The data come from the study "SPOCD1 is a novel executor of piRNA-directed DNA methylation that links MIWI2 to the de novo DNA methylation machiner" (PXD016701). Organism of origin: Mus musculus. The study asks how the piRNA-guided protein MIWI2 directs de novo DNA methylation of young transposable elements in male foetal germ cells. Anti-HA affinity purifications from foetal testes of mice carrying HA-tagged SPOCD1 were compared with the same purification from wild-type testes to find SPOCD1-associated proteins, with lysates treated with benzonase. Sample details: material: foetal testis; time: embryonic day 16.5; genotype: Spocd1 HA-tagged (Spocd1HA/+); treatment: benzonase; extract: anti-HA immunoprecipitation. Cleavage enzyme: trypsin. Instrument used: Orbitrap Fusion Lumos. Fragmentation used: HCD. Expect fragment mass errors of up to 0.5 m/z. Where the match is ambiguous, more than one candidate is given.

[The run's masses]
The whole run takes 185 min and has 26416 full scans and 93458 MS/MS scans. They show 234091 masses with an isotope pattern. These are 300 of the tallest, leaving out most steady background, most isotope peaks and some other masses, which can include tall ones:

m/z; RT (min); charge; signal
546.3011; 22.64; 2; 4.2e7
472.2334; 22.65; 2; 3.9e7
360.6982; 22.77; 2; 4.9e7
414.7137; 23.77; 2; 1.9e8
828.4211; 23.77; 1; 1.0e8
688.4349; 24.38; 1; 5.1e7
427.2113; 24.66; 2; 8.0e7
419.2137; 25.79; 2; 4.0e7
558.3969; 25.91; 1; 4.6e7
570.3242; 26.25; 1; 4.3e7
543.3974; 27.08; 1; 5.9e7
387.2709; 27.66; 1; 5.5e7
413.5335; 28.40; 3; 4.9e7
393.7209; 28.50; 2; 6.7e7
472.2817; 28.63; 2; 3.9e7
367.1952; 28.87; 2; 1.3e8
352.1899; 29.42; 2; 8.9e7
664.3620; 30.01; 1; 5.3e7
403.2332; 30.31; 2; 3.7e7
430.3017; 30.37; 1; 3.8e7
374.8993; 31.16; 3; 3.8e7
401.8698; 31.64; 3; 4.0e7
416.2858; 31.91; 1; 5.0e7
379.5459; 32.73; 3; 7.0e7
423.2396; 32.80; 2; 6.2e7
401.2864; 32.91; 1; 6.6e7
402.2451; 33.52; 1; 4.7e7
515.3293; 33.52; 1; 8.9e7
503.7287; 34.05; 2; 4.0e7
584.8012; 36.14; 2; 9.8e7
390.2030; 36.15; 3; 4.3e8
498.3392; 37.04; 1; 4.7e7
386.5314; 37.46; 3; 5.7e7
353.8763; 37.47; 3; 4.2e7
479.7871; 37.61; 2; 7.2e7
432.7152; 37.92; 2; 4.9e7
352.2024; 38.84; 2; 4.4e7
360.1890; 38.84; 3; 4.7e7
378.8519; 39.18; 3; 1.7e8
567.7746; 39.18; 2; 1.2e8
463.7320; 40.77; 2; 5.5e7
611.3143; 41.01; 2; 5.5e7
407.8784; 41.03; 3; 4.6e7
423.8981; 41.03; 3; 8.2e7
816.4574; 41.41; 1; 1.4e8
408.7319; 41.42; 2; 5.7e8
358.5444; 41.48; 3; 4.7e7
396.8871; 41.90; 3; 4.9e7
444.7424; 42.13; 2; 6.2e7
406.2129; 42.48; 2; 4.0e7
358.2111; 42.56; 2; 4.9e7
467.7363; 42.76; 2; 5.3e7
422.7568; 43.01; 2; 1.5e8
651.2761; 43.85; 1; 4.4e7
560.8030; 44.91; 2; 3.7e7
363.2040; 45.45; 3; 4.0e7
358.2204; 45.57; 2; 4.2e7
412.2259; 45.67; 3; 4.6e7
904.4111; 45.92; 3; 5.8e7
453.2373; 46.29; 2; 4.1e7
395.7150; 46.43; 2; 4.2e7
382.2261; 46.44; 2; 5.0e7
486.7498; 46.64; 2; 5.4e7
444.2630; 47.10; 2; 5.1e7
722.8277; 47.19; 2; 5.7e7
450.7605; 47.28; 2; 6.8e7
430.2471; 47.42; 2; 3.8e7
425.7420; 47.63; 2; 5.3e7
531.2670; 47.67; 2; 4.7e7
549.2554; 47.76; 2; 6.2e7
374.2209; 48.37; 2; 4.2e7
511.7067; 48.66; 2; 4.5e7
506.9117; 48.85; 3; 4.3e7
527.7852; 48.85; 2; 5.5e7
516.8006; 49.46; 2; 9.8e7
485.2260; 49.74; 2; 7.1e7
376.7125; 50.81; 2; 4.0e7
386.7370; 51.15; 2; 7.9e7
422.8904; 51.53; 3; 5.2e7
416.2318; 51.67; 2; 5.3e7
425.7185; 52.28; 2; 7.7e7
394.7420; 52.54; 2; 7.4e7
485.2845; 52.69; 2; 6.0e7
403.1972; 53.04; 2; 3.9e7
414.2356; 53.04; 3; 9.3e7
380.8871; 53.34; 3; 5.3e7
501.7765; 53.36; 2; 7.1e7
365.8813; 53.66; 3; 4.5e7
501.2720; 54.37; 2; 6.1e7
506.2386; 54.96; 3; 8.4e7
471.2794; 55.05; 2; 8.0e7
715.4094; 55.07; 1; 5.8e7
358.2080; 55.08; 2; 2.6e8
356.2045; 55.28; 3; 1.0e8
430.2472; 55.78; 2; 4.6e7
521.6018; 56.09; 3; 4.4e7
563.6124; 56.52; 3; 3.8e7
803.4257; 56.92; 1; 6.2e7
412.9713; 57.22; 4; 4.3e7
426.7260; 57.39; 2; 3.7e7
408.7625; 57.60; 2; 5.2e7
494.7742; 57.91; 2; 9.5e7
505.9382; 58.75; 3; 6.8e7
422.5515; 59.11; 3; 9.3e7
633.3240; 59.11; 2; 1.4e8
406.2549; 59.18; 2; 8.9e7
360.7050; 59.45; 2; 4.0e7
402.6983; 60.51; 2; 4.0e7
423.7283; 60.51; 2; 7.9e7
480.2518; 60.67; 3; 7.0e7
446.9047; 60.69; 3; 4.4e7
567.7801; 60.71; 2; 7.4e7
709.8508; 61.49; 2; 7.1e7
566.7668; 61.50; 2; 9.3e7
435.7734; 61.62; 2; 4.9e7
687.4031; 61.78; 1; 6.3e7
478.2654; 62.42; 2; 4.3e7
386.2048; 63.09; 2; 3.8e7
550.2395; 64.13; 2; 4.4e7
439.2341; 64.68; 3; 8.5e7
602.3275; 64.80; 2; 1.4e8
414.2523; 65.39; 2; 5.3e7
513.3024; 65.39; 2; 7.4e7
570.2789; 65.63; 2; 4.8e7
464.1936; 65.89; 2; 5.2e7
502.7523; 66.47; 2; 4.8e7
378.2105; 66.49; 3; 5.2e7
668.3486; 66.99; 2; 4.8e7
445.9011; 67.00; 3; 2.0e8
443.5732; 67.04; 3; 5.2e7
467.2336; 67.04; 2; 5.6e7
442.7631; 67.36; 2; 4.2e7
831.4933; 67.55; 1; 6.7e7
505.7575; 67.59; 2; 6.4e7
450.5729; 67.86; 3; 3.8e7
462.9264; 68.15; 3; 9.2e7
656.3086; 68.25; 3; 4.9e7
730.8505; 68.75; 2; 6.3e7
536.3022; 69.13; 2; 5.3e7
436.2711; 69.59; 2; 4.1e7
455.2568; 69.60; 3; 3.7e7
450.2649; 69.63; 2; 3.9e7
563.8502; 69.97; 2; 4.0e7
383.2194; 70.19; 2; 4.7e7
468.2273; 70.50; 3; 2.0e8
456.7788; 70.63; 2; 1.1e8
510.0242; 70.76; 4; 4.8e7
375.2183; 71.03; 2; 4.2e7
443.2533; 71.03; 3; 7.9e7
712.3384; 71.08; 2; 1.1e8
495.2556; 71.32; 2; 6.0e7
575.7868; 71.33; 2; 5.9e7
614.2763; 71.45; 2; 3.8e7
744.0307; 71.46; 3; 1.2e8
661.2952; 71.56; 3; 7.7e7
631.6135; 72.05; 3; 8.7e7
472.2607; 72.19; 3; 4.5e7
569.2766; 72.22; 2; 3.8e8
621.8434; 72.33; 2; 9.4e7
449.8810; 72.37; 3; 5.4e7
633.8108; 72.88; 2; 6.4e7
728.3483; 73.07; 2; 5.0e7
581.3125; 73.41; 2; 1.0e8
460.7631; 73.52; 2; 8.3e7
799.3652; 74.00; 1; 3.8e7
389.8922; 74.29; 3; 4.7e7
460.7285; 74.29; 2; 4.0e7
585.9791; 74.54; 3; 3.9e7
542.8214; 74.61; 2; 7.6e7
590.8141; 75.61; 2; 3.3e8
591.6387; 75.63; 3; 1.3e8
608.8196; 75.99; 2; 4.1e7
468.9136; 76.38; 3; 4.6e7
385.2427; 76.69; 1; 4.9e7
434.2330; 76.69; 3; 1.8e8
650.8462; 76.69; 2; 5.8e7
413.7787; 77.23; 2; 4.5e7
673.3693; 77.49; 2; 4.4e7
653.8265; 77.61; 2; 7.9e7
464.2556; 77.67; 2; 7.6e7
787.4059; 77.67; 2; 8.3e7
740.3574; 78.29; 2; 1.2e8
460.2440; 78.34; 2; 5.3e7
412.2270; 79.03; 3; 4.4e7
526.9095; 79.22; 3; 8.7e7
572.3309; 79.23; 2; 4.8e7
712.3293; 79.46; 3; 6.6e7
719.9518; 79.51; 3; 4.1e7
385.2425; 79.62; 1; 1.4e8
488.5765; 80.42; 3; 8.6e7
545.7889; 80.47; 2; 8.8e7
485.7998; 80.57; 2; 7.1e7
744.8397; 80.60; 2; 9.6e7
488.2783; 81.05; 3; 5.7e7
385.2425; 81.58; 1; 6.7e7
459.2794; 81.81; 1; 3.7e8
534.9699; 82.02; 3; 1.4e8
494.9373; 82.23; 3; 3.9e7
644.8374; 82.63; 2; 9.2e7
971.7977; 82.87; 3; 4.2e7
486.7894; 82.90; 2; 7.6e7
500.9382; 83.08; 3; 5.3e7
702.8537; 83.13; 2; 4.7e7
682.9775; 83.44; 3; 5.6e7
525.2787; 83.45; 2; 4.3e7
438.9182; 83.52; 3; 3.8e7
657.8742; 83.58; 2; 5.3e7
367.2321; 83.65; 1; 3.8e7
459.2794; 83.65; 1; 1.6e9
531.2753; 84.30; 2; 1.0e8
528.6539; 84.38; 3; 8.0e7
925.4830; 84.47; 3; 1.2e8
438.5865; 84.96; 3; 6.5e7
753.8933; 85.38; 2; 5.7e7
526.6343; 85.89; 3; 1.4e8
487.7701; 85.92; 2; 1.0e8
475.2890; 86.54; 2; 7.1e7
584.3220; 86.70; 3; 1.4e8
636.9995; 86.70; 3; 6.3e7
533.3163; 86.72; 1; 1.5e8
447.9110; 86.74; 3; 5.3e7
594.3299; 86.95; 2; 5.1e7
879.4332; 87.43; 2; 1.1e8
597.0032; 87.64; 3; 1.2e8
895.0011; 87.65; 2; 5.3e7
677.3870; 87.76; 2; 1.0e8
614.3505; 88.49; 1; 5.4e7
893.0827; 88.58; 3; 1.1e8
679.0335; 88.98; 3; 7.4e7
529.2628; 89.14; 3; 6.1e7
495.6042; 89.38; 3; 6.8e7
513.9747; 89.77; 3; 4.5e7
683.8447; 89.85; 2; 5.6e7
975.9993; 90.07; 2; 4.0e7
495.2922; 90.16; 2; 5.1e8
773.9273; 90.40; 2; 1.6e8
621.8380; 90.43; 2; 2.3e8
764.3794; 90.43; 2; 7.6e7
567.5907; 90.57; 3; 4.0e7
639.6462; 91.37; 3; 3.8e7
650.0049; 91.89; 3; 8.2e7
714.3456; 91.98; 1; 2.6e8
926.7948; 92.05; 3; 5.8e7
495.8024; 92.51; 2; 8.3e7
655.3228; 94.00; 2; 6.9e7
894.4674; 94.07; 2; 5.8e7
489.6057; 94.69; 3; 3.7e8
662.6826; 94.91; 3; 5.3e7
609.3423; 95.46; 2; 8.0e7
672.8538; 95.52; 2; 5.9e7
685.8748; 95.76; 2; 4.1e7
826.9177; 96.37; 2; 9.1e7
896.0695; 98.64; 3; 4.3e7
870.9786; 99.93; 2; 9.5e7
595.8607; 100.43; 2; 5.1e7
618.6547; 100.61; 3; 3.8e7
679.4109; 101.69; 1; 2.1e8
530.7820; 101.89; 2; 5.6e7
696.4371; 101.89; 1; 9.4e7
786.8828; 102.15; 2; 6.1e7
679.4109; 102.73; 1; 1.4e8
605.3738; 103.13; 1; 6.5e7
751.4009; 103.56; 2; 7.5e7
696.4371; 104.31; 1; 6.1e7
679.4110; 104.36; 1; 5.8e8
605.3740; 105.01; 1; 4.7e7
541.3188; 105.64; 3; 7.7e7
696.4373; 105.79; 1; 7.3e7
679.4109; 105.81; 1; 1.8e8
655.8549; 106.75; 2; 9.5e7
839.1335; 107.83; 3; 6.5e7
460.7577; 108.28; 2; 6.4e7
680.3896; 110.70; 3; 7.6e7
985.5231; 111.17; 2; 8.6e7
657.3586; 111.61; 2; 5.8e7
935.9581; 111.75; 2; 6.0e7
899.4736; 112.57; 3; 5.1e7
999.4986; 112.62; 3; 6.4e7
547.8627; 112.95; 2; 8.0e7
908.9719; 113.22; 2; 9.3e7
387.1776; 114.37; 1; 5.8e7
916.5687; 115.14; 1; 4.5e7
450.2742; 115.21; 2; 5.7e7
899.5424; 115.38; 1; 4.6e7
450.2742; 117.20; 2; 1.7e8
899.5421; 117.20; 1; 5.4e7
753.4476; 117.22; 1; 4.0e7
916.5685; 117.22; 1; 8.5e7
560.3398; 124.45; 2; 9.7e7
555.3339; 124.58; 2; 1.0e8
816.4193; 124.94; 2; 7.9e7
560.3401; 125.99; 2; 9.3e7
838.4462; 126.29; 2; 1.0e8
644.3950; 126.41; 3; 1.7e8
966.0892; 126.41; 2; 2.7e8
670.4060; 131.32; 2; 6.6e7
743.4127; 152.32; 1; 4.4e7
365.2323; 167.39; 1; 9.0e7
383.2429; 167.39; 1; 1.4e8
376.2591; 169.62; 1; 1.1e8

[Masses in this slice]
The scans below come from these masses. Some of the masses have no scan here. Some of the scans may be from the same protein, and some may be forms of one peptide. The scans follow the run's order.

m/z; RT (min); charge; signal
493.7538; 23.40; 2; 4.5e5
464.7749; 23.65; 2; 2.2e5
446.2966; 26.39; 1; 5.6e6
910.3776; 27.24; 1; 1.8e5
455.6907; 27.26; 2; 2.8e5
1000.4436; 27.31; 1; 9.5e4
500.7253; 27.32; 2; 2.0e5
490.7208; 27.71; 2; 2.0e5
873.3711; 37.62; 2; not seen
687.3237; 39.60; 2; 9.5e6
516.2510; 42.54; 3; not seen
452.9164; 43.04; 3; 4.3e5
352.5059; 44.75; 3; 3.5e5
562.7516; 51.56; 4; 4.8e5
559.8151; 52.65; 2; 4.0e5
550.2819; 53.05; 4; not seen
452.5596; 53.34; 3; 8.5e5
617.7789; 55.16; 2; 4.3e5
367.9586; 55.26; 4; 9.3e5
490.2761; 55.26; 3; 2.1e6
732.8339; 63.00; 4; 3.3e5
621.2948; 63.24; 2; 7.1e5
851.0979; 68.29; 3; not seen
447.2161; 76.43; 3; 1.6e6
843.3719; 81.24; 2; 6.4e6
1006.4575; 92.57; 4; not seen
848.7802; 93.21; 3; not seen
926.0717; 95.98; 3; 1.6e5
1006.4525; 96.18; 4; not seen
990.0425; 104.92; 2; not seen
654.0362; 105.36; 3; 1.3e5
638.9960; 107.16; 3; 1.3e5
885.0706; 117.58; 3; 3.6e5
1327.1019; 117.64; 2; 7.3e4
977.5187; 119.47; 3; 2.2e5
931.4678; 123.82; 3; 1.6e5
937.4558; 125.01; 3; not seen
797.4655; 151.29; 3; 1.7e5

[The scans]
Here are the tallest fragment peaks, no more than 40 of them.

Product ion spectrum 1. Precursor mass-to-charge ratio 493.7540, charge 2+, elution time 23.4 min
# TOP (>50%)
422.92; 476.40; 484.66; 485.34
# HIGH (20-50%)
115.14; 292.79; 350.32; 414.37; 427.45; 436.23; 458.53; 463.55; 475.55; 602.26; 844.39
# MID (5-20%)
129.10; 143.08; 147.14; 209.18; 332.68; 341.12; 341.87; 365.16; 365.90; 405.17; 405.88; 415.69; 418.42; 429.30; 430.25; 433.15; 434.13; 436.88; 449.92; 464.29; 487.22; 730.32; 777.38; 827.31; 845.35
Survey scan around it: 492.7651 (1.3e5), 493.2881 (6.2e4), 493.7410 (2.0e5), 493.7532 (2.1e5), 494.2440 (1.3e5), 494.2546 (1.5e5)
Sequence: AAEDPATRR
Conf.: very low, 35%
From: N-acetylgalactosamine kinase (Galk2, Q68FH4), if the peptide is right
Fragment annotation: p-18^2 at 484.66 | y7^2 at 422.92 | y8^2 at 458.53 | y7 at 844.39 | a2 at 115.14 | b2 at 143.08 | y7-17 at 827.31 | y7 isotope at 845.35

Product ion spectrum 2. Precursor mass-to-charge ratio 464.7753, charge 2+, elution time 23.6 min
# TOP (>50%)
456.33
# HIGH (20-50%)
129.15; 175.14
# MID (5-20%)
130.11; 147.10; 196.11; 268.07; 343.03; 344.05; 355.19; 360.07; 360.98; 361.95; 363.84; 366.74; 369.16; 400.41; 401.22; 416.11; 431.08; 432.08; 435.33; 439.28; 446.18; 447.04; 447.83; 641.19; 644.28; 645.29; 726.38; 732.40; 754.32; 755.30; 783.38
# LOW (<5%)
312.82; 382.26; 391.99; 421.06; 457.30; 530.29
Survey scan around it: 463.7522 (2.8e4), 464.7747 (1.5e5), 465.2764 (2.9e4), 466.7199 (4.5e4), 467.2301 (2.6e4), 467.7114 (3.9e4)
Sequence: KRNNQIR
Conf.: very high, 99%
From: Small ribosomal subunit protein eS1 (Rps3a, P97351)
Fragment annotation: y1 at 175.14 | y5 at 644.28 | a6 at 726.38 | b6 at 754.32 | y5 isotope at 645.29 | b5 at 641.19 | y6-17 at 783.38 | y3 at 416.11 | b2-17 at 268.07 | b6 isotope at 755.30 | b3-17 at 382.26 | y4 at 530.29

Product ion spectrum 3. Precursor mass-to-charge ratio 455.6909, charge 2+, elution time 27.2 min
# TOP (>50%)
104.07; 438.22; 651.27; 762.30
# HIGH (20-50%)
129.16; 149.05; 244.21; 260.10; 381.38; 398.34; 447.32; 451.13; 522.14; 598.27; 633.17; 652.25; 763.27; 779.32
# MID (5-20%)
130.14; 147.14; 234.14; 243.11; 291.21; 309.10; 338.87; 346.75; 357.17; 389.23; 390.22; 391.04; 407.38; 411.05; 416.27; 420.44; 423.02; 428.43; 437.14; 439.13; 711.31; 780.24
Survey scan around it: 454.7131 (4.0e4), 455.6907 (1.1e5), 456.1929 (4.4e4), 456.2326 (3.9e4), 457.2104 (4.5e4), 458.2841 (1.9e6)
Sequence: MQEAC[+57.0215]GSK
Conf.: very high, 99%
From: Ras GTPase-activating protein 3 (Rasa3, Q60790)
Fragment annotation: y6 at 651.27 | y7-17 at 762.30 | y7 at 779.32 | y1-18 at 129.16 | y5 at 522.14 | b2 at 260.10 | y6 isotope at 652.25 | y4 at 451.13 | y7-17 isotope at 763.27 | b2-17 at 243.11 | y7 isotope at 780.24 | y1 at 147.14 | y3 at 291.21 | b3 at 389.23 | y2 at 234.14

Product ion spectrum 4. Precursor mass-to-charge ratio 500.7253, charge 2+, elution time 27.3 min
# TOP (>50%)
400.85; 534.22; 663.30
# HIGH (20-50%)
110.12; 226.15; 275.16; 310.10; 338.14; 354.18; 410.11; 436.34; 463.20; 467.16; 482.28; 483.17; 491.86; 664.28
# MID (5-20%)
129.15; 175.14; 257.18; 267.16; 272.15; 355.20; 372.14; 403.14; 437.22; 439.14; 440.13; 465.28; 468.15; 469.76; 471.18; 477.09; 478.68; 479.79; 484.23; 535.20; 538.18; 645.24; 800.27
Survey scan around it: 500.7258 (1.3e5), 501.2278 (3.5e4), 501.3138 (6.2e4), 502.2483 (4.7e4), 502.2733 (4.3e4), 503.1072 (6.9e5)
Sequence: [+42.0106]-SAHEAGSSGR
Conf.: very high, 99%
From: Unconventional myosin-IXb (Myo9b, Q9QY06)
Fragment annotation: y7 at 663.30 | y8^2 at 400.85 | y6 at 534.22 | p-18^2 at 491.86 | b3 at 338.14 | imm H at 110.12 | y5 at 463.20 | b4 at 467.16 | y9^2 at 436.34 | a3 at 310.10 | y1 at 175.14 | y7-18 at 645.24 | y8 at 800.27 | y6 isotope at 535.20 | b4 isotope at 468.15 | b5 at 538.18 | a4 at 439.14

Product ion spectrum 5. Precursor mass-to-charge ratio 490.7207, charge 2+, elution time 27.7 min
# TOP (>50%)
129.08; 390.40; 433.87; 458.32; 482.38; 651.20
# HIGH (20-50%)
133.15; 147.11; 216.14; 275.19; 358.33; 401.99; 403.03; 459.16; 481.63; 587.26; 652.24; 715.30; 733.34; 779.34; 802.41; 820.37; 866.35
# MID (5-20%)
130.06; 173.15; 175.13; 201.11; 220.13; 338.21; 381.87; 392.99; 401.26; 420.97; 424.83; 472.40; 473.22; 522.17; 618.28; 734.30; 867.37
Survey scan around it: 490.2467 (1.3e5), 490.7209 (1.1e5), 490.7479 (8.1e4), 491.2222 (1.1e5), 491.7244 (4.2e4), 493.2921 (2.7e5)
Sequence: C[+57.0215]SDDLDKK
Conf.: very high, 99%
From: Ubiquitin carboxyl-terminal hydrolase 26 (Usp26, Q99MX1)
Fragment annotation: y1-18 at 129.08 | y3 at 390.40 | y2 at 275.19 | y6 at 733.34 | p-18^2 at 481.63 | a1 at 133.15 | y7 at 820.37 | y6-18^2 at 358.33 | y7-18 at 802.41 | y1 at 147.11 | y6-18 at 715.30 | a2 at 220.13 | y6 isotope at 734.30 | y5 at 618.28

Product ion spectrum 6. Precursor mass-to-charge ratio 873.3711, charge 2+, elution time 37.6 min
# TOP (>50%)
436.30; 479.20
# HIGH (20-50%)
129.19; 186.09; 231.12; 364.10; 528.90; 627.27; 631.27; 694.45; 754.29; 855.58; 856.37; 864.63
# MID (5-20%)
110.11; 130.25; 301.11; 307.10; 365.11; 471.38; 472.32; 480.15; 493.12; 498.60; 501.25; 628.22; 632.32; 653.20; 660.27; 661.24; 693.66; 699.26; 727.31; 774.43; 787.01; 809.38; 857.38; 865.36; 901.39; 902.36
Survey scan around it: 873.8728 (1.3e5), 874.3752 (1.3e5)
Sequence: SSGKHYGQFTC[+57.0215]EGC[+57.0215]K
Conf.: very high, 99%
From: COUP transcription factor 2 (Nr2f2, P43135) (or a close relative)
Fragment annotation: b5-18 at 479.20 | y1-18 at 129.19 | y3 at 364.10 | b11^2 at 627.27 | y6 at 754.29 | p-18^2 at 864.63 | y11^2 at 693.66 | y7 at 901.39 | b6 at 660.27 | y2 at 307.10 | y4 at 493.12 | y5 at 653.20 | imm H at 110.11 | b7-18 at 699.26 | y3 isotope at 365.11

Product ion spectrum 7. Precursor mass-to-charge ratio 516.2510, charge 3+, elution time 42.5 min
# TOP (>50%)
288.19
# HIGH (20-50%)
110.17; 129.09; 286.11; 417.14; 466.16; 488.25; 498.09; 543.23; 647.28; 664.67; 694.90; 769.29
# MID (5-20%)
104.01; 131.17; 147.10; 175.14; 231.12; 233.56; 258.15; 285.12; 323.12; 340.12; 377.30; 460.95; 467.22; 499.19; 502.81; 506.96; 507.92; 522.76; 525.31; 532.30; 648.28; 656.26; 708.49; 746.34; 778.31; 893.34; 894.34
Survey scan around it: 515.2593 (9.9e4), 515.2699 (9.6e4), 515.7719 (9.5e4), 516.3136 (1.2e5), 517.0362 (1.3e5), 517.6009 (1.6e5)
Sequence: KETPSPEMETAAQK
Conf.: high, 90%
From: Unconventional myosin-IXb (Myo9b, Q9QY06)
Fragment annotation: y4 at 417.14 | y1-18 at 129.09 | b5 at 543.23 | b7 at 769.29 | y6 at 647.28 | y7 at 778.31 | imm M at 104.01 | y9^2 at 502.81 | b2 at 258.15 | y1 at 147.10

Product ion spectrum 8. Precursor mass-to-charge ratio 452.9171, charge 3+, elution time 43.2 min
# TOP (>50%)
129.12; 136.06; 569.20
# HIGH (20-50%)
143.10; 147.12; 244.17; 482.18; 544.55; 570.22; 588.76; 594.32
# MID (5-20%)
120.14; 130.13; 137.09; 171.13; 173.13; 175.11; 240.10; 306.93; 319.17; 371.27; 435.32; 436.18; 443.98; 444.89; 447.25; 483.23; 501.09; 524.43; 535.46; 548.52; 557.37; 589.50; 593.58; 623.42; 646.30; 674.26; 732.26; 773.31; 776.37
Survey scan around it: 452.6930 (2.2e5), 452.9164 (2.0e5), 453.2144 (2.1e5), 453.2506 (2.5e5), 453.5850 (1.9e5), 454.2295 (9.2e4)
Sequence: GLVKEAEEKEPK
Conf.: high, 90%
From: Golgi apparatus protein 1 (Glg1, Q61543)
Fragment annotation: y1-18 at 129.12 | a2 at 143.10 | y2 at 244.17 | y9^2 at 544.55 | y1 at 147.12 | y10^2 at 594.32 | b10^2 at 557.37 | b2 at 171.13 | b10-18^2 at 548.52 | p-18^3 at 447.25

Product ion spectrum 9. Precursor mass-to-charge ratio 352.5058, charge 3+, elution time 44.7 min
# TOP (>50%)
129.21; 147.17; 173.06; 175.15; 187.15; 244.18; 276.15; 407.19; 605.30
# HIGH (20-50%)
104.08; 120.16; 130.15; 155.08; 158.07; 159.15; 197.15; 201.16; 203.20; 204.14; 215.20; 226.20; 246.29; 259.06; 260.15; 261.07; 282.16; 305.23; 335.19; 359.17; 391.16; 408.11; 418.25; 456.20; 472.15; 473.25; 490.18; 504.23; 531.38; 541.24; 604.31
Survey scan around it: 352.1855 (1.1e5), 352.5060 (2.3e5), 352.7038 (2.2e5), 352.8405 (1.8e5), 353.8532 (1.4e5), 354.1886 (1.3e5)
Sequence: KMM[+15.9949]EIMTR
Conf.: moderate, 70%
Close rivals: KM[+15.9949]MEIMTR [very low, 30%]
From: Small ribosomal subunit protein eS1 (Rps3a, P97351)
Fragment annotation, assuming the first: y3 or b3 at 407.19 | y1 at 175.15 | y2 at 276.15 | b2 at 260.15 | b6^2 at 391.16 | imm M at 104.08 | y1-17 at 158.07

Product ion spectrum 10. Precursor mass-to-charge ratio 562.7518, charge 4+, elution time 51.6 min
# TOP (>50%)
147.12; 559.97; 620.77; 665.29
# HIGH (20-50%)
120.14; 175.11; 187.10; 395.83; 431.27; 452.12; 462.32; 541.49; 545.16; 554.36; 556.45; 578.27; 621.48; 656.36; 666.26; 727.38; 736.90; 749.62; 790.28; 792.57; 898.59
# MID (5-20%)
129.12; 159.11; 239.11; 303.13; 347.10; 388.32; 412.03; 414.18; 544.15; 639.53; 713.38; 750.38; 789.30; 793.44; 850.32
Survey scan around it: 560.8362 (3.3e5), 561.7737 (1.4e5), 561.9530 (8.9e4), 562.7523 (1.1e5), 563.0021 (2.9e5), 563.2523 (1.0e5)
Sequence: RKEYMDAC[+57.0215]GEASGQSFQQR
Conf.: very high, 99%
From: Zinc finger CCHC domain-containing protein 8 (Zcchc8, Q9CYA6)
Fragment annotation: y5 at 665.29 | b10^2 at 620.77 | y4 at 578.27 | y3 at 431.27 | b11^2 at 656.36 | y5 isotope at 666.26 | b14^2 at 792.57 | b9^2 at 556.45 | imm F at 120.14 | y1 at 175.11 | b3 or y3-17 at 414.18 | y7 at 850.32 | y2 at 303.13 | y13^2 at 713.38 | a1 at 129.12

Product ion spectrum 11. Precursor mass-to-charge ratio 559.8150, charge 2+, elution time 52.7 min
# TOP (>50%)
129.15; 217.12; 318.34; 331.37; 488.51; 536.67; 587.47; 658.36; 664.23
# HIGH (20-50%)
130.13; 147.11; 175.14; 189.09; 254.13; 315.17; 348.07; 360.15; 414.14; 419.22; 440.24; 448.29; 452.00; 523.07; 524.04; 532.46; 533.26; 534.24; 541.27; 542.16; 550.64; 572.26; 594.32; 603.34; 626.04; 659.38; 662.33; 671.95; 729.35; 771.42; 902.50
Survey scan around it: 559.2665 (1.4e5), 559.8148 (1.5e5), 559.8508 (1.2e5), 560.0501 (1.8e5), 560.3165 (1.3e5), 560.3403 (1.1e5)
Sequence: SEMLAVVNKK
Conf.: very high, 99%
From: MAGE family member B1 (Mageb1, Q60761)
Fragment annotation: y6 at 658.36 | y5 at 587.47 | b2 at 217.12 | y7 at 771.42 | y8 at 902.50 | y8^2 at 452.00 | a2 at 189.09 | b3 at 348.07 | y1 at 147.11 | p-18^2 at 550.64 | y6 isotope at 659.38

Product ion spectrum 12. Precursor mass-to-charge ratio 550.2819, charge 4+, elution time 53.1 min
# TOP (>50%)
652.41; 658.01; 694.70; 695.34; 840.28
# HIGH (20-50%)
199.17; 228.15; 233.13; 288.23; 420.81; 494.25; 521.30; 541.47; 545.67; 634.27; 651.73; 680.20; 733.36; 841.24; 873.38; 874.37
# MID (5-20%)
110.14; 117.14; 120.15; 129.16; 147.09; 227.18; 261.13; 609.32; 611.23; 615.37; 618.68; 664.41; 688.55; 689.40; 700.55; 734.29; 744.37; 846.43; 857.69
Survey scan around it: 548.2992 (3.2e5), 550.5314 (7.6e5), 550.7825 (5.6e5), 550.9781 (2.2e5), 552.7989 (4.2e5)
Sequence: VQQENSGKGDTAHIVGSELTK
Conf.: very high, 99%
From: Ubiquitin carboxyl-terminal hydrolase 26 (Usp26, Q99MX1)
Fragment annotation: y19^3 at 658.01 | y7 at 733.36 | b2 at 228.15 | y6 at 634.27 | b16^3 at 541.47 | y20^3 at 700.55 | y7 isotope at 734.29 | y8 at 846.43 | y1-18 at 129.16 | imm H at 110.14 | y1 at 147.09 | y13^2 at 664.41 | y17^2 at 857.69

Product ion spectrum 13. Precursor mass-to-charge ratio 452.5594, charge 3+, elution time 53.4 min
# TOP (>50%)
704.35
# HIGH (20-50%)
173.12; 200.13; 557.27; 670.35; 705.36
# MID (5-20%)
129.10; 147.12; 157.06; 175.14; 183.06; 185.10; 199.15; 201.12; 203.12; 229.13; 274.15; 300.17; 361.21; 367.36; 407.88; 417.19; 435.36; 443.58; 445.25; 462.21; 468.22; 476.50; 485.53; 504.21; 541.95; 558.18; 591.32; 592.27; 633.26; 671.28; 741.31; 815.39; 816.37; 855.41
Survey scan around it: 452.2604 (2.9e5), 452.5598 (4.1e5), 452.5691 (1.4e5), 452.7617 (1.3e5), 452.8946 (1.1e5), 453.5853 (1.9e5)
Sequence: SDALNNAISHTGR
Conf.: very high, 99%
From: Sorting nexin-33 (Snx33, Q4VAA7)
Fragment annotation: y5 at 557.27 | y6 at 670.35 | y1-18 at 157.06 | b2 at 203.12 | y9^2 at 485.53 | y1 at 175.14 | b12^2 at 591.32 | b3 at 274.15 | y10^2 at 541.95 | y9-18^2 at 476.50 | y5 isotope at 558.18 | y7 at 741.31 | y6 isotope at 671.28 | y8 at 855.41 | b2-18 at 185.10

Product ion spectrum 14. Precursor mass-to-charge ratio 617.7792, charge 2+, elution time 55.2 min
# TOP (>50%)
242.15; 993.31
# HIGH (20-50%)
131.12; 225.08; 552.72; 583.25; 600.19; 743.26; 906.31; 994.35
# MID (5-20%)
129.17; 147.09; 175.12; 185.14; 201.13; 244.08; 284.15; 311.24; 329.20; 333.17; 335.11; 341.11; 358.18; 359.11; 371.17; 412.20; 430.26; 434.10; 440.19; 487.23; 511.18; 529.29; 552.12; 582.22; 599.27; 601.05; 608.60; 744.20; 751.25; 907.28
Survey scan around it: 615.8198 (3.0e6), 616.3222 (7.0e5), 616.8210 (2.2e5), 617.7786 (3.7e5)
Sequence: IQSYC[+57.0215]SYTGR
Conf.: very high, 99%
From: Unconventional myosin-IXb (Myo9b, Q9QY06)
Fragment annotation: y8 at 993.31 | b2 at 242.15 | y8 isotope at 994.35 | y6 at 743.26 | y7 at 906.31 | y5 at 583.25 | b2-17 at 225.08 | y7 isotope at 907.28 | y6 isotope at 744.20 | b3 at 329.20 | y3 at 333.17 | y1 at 175.12 | p-18^2 at 608.60

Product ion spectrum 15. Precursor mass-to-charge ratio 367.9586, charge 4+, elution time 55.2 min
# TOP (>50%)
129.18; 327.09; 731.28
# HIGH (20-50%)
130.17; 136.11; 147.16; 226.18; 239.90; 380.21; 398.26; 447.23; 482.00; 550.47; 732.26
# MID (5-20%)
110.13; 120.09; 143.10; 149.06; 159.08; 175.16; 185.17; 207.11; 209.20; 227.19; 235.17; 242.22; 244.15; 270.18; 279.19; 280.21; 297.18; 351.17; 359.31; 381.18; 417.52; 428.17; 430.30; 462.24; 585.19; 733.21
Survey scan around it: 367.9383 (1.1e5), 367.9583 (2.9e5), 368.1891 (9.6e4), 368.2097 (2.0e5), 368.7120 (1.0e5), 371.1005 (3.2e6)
Sequence: KPATVLKPGDWEK
Conf.: very high, 99%
From: 5'-3' exoribonuclease 2 (Xrn2, Q9DBR1)
Fragment annotation: y1-18 at 129.18 | y6 at 731.28 | y6 isotope at 732.26 | b4 at 398.26 | b2 at 226.18 | b9^2 at 447.23 | y1 at 147.16 | b4-18 at 380.21 | imm W at 159.08 | b2-17 at 209.20 | b3 at 297.18 | y7^2 at 430.30 | y3 at 462.24 | b3-17 at 280.21 | b3-18 at 279.19

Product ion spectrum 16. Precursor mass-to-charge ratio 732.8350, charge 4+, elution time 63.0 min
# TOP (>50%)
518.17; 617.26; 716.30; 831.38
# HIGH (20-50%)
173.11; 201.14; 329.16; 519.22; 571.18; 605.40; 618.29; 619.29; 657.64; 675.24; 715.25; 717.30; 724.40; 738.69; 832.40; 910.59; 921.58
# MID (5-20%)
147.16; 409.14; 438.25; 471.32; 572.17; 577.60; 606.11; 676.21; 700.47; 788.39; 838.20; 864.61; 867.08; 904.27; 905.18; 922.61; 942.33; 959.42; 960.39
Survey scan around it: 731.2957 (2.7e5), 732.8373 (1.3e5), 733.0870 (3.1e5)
Sequence: AEISHHISSC[+57.0215]DDKSC[+57.0215]IEQDVVNQTR
Conf.: very high, 99%
From: Gametocyte-specific factor 1 (Gtsf1, Q9DAN6)
Fragment annotation: y5 at 617.26 | y4 at 518.17 | y6 at 716.30 | y7 at 831.38 | b2 or b4^2 at 201.14 | y5 isotope at 618.29 | b6 at 675.24 | y6 isotope at 717.30 | y7 isotope at 832.40 | a2 at 173.11 | b15^2 at 864.61 | b7 at 788.39 | b8^2 at 438.25 | y8 at 959.42 | b6 isotope at 676.21

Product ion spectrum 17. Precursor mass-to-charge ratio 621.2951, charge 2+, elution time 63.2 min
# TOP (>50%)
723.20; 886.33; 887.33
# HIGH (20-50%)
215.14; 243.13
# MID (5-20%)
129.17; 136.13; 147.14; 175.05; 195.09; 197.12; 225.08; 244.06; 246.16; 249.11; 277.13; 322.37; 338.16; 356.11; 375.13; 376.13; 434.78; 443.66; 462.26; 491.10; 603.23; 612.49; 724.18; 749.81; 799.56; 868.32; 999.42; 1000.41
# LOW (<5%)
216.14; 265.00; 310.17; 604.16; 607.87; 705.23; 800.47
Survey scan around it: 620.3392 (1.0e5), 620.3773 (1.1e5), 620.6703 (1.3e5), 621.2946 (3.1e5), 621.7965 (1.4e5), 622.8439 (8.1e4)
Sequence: ELIYTC[+57.0215]SEAR
Conf.: very high, 99%
From: Tyrosyl-DNA phosphodiesterase 1 (Tdp1, Q8BJ37)
Fragment annotation: y7 at 886.33 | y6 at 723.20 | y7 isotope at 887.33 | b2 at 243.13 | a2 at 215.14 | y6 isotope at 724.18 | imm Y at 136.13 | y8 at 999.42 | y7-18^2 at 434.78 | y2 at 246.16 | y8 isotope at 1000.41 | b3 at 356.11 | b5-17 at 603.23 | y7-18 at 868.32 | b2-18 at 225.08 | y4 at 462.26 | y3 at 375.13 | y1 at 175.05 | b3-18 at 338.16 | y7^2 at 443.66 | p-18^2 at 612.49 | y6-18 at 705.23

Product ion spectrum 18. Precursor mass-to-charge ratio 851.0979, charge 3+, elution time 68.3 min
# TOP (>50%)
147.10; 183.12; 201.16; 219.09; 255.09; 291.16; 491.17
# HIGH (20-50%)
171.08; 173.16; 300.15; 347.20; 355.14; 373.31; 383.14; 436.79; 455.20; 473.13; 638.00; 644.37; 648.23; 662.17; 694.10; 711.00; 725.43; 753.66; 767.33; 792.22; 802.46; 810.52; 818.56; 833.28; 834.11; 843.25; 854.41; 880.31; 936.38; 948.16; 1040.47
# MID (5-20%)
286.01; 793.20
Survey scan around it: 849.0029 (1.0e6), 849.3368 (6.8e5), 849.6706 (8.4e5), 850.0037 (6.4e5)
Sequence: AEVTAPSTSSSATSSPEGPLPARPPR selected as M+1
Conf.: high, 90%
From: Snf2-related CREBBP activator protein (Srcap, A0A087WQ44)
Fragment annotation: b2 at 201.16 | b2-18 at 183.12 | y21^2 at 1040.47 | y19^2 at 948.16 | a2 at 173.16 | b4-18 at 383.14 | y17^2 at 854.41 | y15^2 at 767.33 | y16^2 at 810.52 | b3 at 300.15 | y6^2 at 347.20

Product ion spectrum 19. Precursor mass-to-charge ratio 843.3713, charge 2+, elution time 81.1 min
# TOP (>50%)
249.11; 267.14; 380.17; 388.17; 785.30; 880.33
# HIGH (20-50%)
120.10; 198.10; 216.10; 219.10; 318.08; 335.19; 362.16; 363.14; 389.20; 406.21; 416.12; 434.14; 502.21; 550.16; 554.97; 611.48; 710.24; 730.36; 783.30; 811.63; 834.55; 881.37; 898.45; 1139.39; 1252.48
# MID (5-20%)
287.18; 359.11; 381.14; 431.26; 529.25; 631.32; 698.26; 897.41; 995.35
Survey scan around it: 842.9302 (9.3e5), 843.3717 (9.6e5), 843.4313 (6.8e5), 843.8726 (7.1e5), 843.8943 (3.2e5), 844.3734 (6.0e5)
Sequence: GSAFAIGSDGLC[+57.0215]C[+57.0215]QSR
Conf.: very high, 99%
From: ATP-dependent RNA helicase DDX1 (Ddx1, Q91VR5)
Fragment annotation: y7 at 880.33 | y5 at 710.24 | b5 at 434.14 | b5-18 at 416.12 | b3-18 at 198.10 | a5 at 406.21 | y7 isotope at 881.37 | imm F at 120.10 | b3 at 216.10 | p-18^2 at 834.55 | y4 at 550.16 | b4 at 363.14 | y11 at 1252.48 | y10 at 1139.39 | a4 at 335.19 | y8 at 995.35 | b6-18 at 529.25

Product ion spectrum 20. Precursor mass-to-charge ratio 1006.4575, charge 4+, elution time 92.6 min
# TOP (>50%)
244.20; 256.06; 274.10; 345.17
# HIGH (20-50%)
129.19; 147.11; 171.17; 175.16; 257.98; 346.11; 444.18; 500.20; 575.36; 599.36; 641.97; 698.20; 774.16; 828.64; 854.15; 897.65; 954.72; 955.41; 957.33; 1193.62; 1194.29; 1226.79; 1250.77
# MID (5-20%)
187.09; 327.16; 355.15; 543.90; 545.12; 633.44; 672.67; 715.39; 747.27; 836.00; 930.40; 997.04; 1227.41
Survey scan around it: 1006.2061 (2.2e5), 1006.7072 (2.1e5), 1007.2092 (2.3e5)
Sequence: SSVAVTNGGVEHDLDQIDYIDSC[+57.0215]TTEEEENDVKQPK selected as M+1
Conf.: high, 95%
From: DISP complex protein LRCH3 (Lrch3, Q8BVU0)
Fragment annotation: b4 at 345.17 | b3-18 at 256.06 | y2 at 244.20 | b3 at 274.10 | y15^2 at 897.65 | y1 at 147.11 | b5 at 444.18 | y31^3 at 1193.62 | y32^3 at 1226.79 | b2 at 175.16 | y5 at 599.36 | y8 at 957.33 | y4 at 500.20 | y14^2 at 854.15 | y3-17 at 355.15 | b6 at 545.12 | b4-18 at 327.16 | y9^2 at 543.90 | y3^2 at 187.09

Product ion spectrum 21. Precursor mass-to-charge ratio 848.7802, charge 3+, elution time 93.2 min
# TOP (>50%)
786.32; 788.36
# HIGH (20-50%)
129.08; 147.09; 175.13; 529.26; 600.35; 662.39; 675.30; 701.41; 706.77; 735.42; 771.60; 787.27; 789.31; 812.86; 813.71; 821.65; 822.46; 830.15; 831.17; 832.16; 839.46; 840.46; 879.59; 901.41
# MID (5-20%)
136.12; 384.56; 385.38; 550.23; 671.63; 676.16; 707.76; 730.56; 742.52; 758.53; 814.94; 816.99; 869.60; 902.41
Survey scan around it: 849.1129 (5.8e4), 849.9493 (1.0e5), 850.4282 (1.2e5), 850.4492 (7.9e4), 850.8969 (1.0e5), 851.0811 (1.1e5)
Sequence: no confident match

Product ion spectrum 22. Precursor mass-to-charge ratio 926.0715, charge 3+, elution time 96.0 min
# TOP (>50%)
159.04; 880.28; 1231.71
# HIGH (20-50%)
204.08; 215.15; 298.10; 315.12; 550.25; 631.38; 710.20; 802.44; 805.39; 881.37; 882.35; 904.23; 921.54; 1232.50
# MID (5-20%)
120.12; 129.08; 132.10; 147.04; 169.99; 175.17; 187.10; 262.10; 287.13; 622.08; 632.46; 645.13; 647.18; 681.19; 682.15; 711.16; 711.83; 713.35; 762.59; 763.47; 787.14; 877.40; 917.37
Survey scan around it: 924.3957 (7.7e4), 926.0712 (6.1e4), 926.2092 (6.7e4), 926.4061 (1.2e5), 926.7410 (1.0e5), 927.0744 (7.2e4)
Against scan 19, this peptide measures about 1090.46 Da heavier. Shared peaks include that scan's y4, y5 and y7.
Sequence: WQMNPYDRGSAFAIGSDGLC[+57.0215]C[+57.0215]QSR
Conf.: high, 90%
From: ATP-dependent RNA helicase DDX1 (Ddx1, Q91VR5)
Fragment annotation: imm W at 159.04 | y7 at 880.28 | y22^2 at 1231.71 | b2 at 315.12 | y5 at 710.20 | b2-17 at 298.10 | y6-18 at 805.39 | y17^2 at 921.54 | y7 isotope at 881.37 | y4 at 550.25 | b6-18 at 802.44 | b7-18 at 917.37 | imm F at 120.12 | y5 isotope at 711.16 | y1 at 175.17 | a2 at 287.13 | y14-18^2 or b13^2 at 762.59 | y2 at 262.10

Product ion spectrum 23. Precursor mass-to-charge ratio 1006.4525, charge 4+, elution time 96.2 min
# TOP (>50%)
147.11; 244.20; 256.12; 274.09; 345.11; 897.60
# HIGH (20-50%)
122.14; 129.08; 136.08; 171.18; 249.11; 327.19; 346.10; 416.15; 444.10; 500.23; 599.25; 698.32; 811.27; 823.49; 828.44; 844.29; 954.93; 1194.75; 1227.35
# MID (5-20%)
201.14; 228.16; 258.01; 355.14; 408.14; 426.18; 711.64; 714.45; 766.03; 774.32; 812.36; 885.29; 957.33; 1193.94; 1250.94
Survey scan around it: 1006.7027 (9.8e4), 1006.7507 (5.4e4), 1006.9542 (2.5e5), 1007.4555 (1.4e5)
Sequence: SSVAVTN[+0.9840]GGVEHDLDQIDYIDSC[+57.0215]TTEEEENDVKQPK
Conf.: moderate, 65%
From: DISP complex protein LRCH3 (Lrch3, Q8BVU0), if the peptide is right
Fragment annotation: b4 at 345.11 | b3-18 at 256.12 | y2 at 244.20 | y1 at 147.11 | b3 at 274.09 | y15^2 at 897.60 | b5 at 444.10 | y4 at 500.23 | y7 at 828.44 | imm Y at 136.08 | y16^2 at 954.93 | y5 at 599.25 | b4-18 at 327.19 | y1-18 at 129.08 | a5 at 416.15 | b5-18 at 426.18 | y31^3 at 1193.94 | y8 at 957.33 | y6 at 714.45 | y3-17 at 355.14 | b9 at 774.32

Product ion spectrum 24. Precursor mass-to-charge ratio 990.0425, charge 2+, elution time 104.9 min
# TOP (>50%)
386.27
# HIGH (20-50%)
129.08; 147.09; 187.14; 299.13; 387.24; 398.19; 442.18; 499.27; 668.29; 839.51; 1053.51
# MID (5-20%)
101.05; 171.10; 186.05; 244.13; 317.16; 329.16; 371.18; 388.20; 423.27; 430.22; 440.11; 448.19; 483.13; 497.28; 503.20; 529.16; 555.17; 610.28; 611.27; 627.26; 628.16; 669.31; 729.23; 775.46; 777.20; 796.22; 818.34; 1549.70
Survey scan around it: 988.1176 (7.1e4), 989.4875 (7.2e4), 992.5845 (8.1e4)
Sequence: GELSAAVQGLPSQELLPAAK
Conf.: high, 90%
From: Zinc finger protein 142 (Znf142, G5E869)
Fragment annotation: y4 at 386.27 | y1 at 147.09 | y5 at 499.27 | y1-18 at 129.08 | y10 at 1053.51 | b2 at 187.14 | b6 at 529.16 | b7 at 628.16 | b7-18 at 610.28 | b9-17 at 796.22 | a5 at 430.22 | b5-18 at 440.11

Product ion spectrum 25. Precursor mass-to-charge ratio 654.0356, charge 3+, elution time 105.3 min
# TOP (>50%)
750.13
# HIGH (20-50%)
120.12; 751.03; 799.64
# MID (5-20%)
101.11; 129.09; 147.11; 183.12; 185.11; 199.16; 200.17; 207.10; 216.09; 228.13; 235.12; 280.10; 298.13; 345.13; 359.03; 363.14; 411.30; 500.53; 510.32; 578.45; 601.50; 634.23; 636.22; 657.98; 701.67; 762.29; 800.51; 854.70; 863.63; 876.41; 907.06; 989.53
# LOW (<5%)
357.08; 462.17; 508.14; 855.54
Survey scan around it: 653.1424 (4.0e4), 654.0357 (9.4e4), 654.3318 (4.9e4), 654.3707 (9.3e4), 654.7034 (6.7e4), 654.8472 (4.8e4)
Sequence: FSQVPSILVLNKVDC[+57.0215]LK
Conf.: very high, 99%
From: GTPase Era, mitochondrial (Eral1, Q9CZU4)
Fragment annotation: y13^2 at 750.13 | imm F at 120.12 | y14^2 at 799.64 | y7 at 876.41 | b3 at 363.14 | a2 at 207.10 | b3-18 at 345.13 | y1 at 147.11 | y12^2 at 701.67 | y11^2 at 657.98 | b2 at 235.12 | y8 at 989.53 | y10^2 at 601.50 | y16^2 at 907.06 | y15^2 at 863.63 | y1-18 at 129.09 | y5 at 634.23 | b4 at 462.17

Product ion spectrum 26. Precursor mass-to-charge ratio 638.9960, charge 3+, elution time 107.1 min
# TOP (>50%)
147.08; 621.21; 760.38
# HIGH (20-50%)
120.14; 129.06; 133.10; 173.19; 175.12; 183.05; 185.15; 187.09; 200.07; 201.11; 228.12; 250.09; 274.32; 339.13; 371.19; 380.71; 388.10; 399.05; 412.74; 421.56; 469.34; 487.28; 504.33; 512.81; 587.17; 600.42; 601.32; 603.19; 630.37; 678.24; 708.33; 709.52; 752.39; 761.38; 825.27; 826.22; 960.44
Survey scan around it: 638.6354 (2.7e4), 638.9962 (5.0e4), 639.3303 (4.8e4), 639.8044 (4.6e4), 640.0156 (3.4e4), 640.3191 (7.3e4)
Sequence: QNDAHEFLSLC[+57.0215]LVQLK
Conf.: high, 90%
From: Ubiquitin carboxyl-terminal hydrolase 26 (Usp26, Q99MX1)
Fragment annotation: y6 at 760.38 | y1 at 147.08 | y5 at 600.42 | b7-17 at 825.27 | y4 at 487.28 | y8 at 960.44 | b9-18^2 at 512.81 | b6-17 at 678.24 | imm F at 120.14 | y6 isotope at 761.38 | y1-18 at 129.06 | y3 at 388.10 | y3-17 at 371.19 | b8-18^2 or y4-18 at 469.34 | b7-17 isotope at 826.22 | y6^2 at 380.71 | b7^2 at 421.56

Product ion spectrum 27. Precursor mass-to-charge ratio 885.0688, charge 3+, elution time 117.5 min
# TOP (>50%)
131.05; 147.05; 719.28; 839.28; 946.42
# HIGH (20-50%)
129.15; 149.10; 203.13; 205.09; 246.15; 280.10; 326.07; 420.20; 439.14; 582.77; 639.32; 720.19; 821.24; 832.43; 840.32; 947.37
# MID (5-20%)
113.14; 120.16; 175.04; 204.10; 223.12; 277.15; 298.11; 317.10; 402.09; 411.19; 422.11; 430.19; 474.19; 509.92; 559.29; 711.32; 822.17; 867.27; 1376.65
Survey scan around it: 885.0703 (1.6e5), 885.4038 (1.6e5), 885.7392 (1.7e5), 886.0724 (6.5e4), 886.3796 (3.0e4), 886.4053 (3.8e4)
Sequence: FGSQC[+57.0215]MQPNNIMGIENIC[+57.0215]ELAAR
Conf.: very high, 99%
From: COUP transcription factor 2 (Nr2f2, P43135)
Fragment annotation: y6 at 719.28 | b7 at 839.28 | y8 at 946.42 | b7-18 at 821.24 | b11^2 at 639.32 | b2 at 205.09 | y6 isotope at 720.19 | y7 at 832.43 | y2 at 246.15 | y5^2 at 280.10 | b4 at 420.20 | b7 isotope at 840.32 | y8 isotope at 947.37 | b10^2 at 582.77 | y3 at 317.10 | y8^2 at 474.19 | y5 at 559.29 | y1 at 175.04 | y12 at 1376.65 | b4-18 at 402.09 | b7-18 isotope at 822.17 | y4 at 430.19 | b6 at 711.32

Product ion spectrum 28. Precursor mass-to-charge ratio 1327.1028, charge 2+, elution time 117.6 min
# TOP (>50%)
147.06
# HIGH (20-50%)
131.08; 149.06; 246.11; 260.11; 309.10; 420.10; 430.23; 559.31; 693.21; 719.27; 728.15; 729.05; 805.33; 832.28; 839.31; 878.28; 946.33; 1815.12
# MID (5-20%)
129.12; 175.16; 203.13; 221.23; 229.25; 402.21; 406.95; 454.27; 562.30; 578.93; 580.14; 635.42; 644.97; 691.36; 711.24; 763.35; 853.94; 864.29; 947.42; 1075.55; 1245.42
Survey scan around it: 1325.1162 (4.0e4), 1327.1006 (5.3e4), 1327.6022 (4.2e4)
The same neutral mass as scan 27, in a different charge state and at about the same time. Shared peaks include scan 27's b7, y1, y2, y4, y5, y6, y7 and y8.
Sequence: FGSQC[+57.0215]MQPNNIMGIENIC[+57.0215]ELAAR
Conf.: very high, 99%
From: COUP transcription factor 2 (Nr2f2, P43135)
Fragment annotation: b4 at 420.10 | y6 at 719.27 | y8 at 946.33 | y4 at 430.23 | b6-18 at 693.21 | y2 at 246.11 | y5 at 559.31 | b7 at 839.31 | y7 at 832.28 | b4-18 at 402.21 | b5 at 580.14 | y9 at 1075.55 | b5-18 at 562.30 | y1 at 175.16 | y8 isotope at 947.42 | b6 at 711.24

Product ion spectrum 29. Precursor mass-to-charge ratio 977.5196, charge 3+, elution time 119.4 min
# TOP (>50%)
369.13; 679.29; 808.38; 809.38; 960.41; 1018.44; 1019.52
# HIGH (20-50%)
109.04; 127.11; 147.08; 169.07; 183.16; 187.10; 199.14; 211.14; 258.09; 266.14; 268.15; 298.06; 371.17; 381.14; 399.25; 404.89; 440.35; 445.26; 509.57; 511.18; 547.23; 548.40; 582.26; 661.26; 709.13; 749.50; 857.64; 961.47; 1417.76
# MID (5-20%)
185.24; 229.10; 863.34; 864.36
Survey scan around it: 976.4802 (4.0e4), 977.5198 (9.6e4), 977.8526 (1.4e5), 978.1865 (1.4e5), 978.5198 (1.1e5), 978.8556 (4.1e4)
Sequence: GAVEGPPAPALPC[+57.0215]PISPTLSPLPEAAAPPR
Conf.: high, 90%
From: Unconventional myosin-IXb (Myo9b, Q9QY06)
Fragment annotation: y10 at 1018.44 | y8 at 808.38 | y3 at 369.13 | b8 at 679.29 | b11 at 960.41 | y10 isotope at 1019.52 | b11 isotope at 961.47 | y4 at 440.35 | y8^2 at 404.89 | y17^2 at 857.64 | y6 at 582.26 | b8-18 at 661.26 | y10^2 at 509.57 | y5 or b6 at 511.18 | y3^2 at 185.24

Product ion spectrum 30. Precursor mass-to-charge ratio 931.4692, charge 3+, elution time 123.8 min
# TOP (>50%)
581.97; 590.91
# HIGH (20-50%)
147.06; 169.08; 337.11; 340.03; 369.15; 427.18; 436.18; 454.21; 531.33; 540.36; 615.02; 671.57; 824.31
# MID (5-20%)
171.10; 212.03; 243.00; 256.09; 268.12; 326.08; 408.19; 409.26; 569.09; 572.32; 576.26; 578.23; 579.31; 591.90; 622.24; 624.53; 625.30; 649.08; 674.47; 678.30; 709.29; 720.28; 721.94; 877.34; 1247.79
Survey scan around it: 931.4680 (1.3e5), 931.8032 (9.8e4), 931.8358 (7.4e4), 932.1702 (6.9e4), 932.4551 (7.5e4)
Sequence: [+42.0106]-AEPAPAVWPSAPDLTPAPGTPSEAAPPR
Conf.: high, 90%
From: FMR1-interacting protein NUFIP1 (Nufip1, Q9QXX8)
Fragment annotation: y11^2 at 540.36 | y8 at 824.31 | y3 at 369.15 | b3 at 340.03 | y6-18 at 622.24 | y13^2 at 624.53 | b2 at 243.00 | b7 at 678.30 | y5^2 at 256.09 | y7-18 at 709.29

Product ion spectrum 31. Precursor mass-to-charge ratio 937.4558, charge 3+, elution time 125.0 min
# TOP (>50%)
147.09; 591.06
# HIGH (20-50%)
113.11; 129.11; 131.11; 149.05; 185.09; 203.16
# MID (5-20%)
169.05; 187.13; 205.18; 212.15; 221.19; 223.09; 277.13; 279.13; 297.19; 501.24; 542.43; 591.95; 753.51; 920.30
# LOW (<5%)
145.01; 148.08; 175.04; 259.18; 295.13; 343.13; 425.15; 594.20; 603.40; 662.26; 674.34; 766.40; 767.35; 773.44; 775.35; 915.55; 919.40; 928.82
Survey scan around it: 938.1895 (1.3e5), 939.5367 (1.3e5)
Sequence: AGEPVLDIC[+57.0215]PFETNQNSYLATLTEK
Conf.: high, 90%
From: E3 ubiquitin-protein ligase RFWD3 (Rfwd3, Q8CIK8)
Fragment annotation: y1 at 147.09 | y5 at 591.06 | b2 or y1-18 at 129.11 | y5 isotope at 591.95 | y2-17 at 259.18 | y6 at 662.26 | y7 at 775.35

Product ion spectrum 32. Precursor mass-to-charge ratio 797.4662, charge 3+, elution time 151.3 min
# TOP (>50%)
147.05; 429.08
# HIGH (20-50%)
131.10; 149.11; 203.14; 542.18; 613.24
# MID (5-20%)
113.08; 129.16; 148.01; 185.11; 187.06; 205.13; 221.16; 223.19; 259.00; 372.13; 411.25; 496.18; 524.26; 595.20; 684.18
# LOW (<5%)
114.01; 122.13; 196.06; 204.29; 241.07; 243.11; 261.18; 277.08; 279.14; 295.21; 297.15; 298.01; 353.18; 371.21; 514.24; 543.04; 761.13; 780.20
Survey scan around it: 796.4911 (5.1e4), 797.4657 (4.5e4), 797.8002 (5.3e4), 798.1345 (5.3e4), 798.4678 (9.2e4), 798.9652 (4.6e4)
Sequence: no peptide assigned

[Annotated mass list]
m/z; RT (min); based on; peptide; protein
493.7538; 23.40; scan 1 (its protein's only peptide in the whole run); AAEDPATRR (only a guess); Galk2, if the peptide is right (rests on one peptide)
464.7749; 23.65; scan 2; KRNNQIR; Rps3a
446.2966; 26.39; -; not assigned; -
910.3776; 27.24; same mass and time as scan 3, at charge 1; MQEAC[+57.0215]GSK; Rasa3
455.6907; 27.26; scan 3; MQEAC[+57.0215]GSK; Rasa3
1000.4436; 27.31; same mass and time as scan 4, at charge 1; [+42.0106]-SAHEAGSSGR; Myo9b
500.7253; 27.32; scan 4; [+42.0106]-SAHEAGSSGR; Myo9b
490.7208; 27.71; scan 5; C[+57.0215]SDDLDKK; Usp26
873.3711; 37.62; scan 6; SSGKHYGQFTC[+57.0215]EGC[+57.0215]K; Nr2f2 (or a close relative)
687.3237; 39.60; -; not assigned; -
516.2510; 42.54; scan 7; KETPSPEMETAAQK; Myo9b
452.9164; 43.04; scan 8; GLVKEAEEKEPK; Glg1
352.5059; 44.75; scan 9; KMM[+15.9949]EIMTR (site uncertain); Rps3a
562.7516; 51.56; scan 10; RKEYMDAC[+57.0215]GEASGQSFQQR; Zcchc8
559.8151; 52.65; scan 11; SEMLAVVNKK; Mageb1
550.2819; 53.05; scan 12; VQQENSGKGDTAHIVGSELTK; Usp26
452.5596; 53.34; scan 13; SDALNNAISHTGR; Snx33
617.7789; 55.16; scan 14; IQSYC[+57.0215]SYTGR; Myo9b
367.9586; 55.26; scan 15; KPATVLKPGDWEK; Xrn2
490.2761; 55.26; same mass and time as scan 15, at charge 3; KPATVLKPGDWEK; Xrn2
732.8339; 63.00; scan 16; AEISHHISSC[+57.0215]DDKSC[+57.0215]IEQDVVNQTR; Gtsf1
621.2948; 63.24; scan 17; ELIYTC[+57.0215]SEAR; Tdp1
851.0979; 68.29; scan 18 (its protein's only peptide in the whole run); AEVTAPSTSSSATSSPEGPLPARPPR selected as M+1; Srcap (rests on one peptide)
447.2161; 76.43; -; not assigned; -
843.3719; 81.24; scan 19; GSAFAIGSDGLC[+57.0215]C[+57.0215]QSR; Ddx1
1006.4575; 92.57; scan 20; SSVAVTNGGVEHDLDQIDYIDSC[+57.0215]TTEEEENDVKQPK selected as M+1; Lrch3
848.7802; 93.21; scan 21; not assigned; -
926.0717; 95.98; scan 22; WQMNPYDRGSAFAIGSDGLC[+57.0215]C[+57.0215]QSR; Ddx1
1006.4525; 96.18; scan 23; SSVAVTN[+0.9840]GGVEHDLDQIDYIDSC[+57.0215]TTEEEENDVKQPK (uncertain); Lrch3, if the peptide is right
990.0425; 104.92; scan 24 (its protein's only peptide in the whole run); GELSAAVQGLPSQELLPAAK; Znf142 (rests on one peptide)
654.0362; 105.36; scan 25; FSQVPSILVLNKVDC[+57.0215]LK; Eral1
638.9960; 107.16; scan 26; QNDAHEFLSLC[+57.0215]LVQLK; Usp26
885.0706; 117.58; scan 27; FGSQC[+57.0215]MQPNNIMGIENIC[+57.0215]ELAAR; Nr2f2
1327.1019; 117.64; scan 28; FGSQC[+57.0215]MQPNNIMGIENIC[+57.0215]ELAAR; Nr2f2
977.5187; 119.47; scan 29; GAVEGPPAPALPC[+57.0215]PISPTLSPLPEAAAPPR; Myo9b
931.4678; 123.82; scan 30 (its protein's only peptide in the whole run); [+42.0106]-AEPAPAVWPSAPDLTPAPGTPSEAAPPR; Nufip1 (rests on one peptide)
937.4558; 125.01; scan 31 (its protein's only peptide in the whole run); AGEPVLDIC[+57.0215]PFETNQNSYLATLTEK; Rfwd3 (rests on one peptide)
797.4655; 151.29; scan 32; not assigned; -

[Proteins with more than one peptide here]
- Scans 2 and 9: 2 peptides of Small ribosomal subunit protein eS1 (Rps3a, P97351). These scans cover residues 145-151 and 167-174 of its 264 residues.
- Scans 4, 7, 14 and 29: 4 peptides of Unconventional myosin-IXb (Myo9b, Q9QY06). These scans cover residues 2-11, 1109-1122, 1635-1644 and 1973-2002 of its 2114 residues.
- Scans 5, 12 and 26: 3 peptides of Ubiquitin carboxyl-terminal hydrolase 26 (Usp26, Q99MX1). These scans cover residues 371-386, 616-636 and 727-734 of its 835 residues.
- Scans 6, 27 and 28: 2 peptides of COUP transcription factor 2 (Nr2f2, P43135). These scans cover residues 86-100 and 196-218 of its 414 residues. 1 of the peptides could also come from a close relative.
- Scans 19 and 22: 2 peptides of ATP-dependent RNA helicase DDX1 (Ddx1, Q91VR5). These scans cover residues 91-114 of its 740 residues.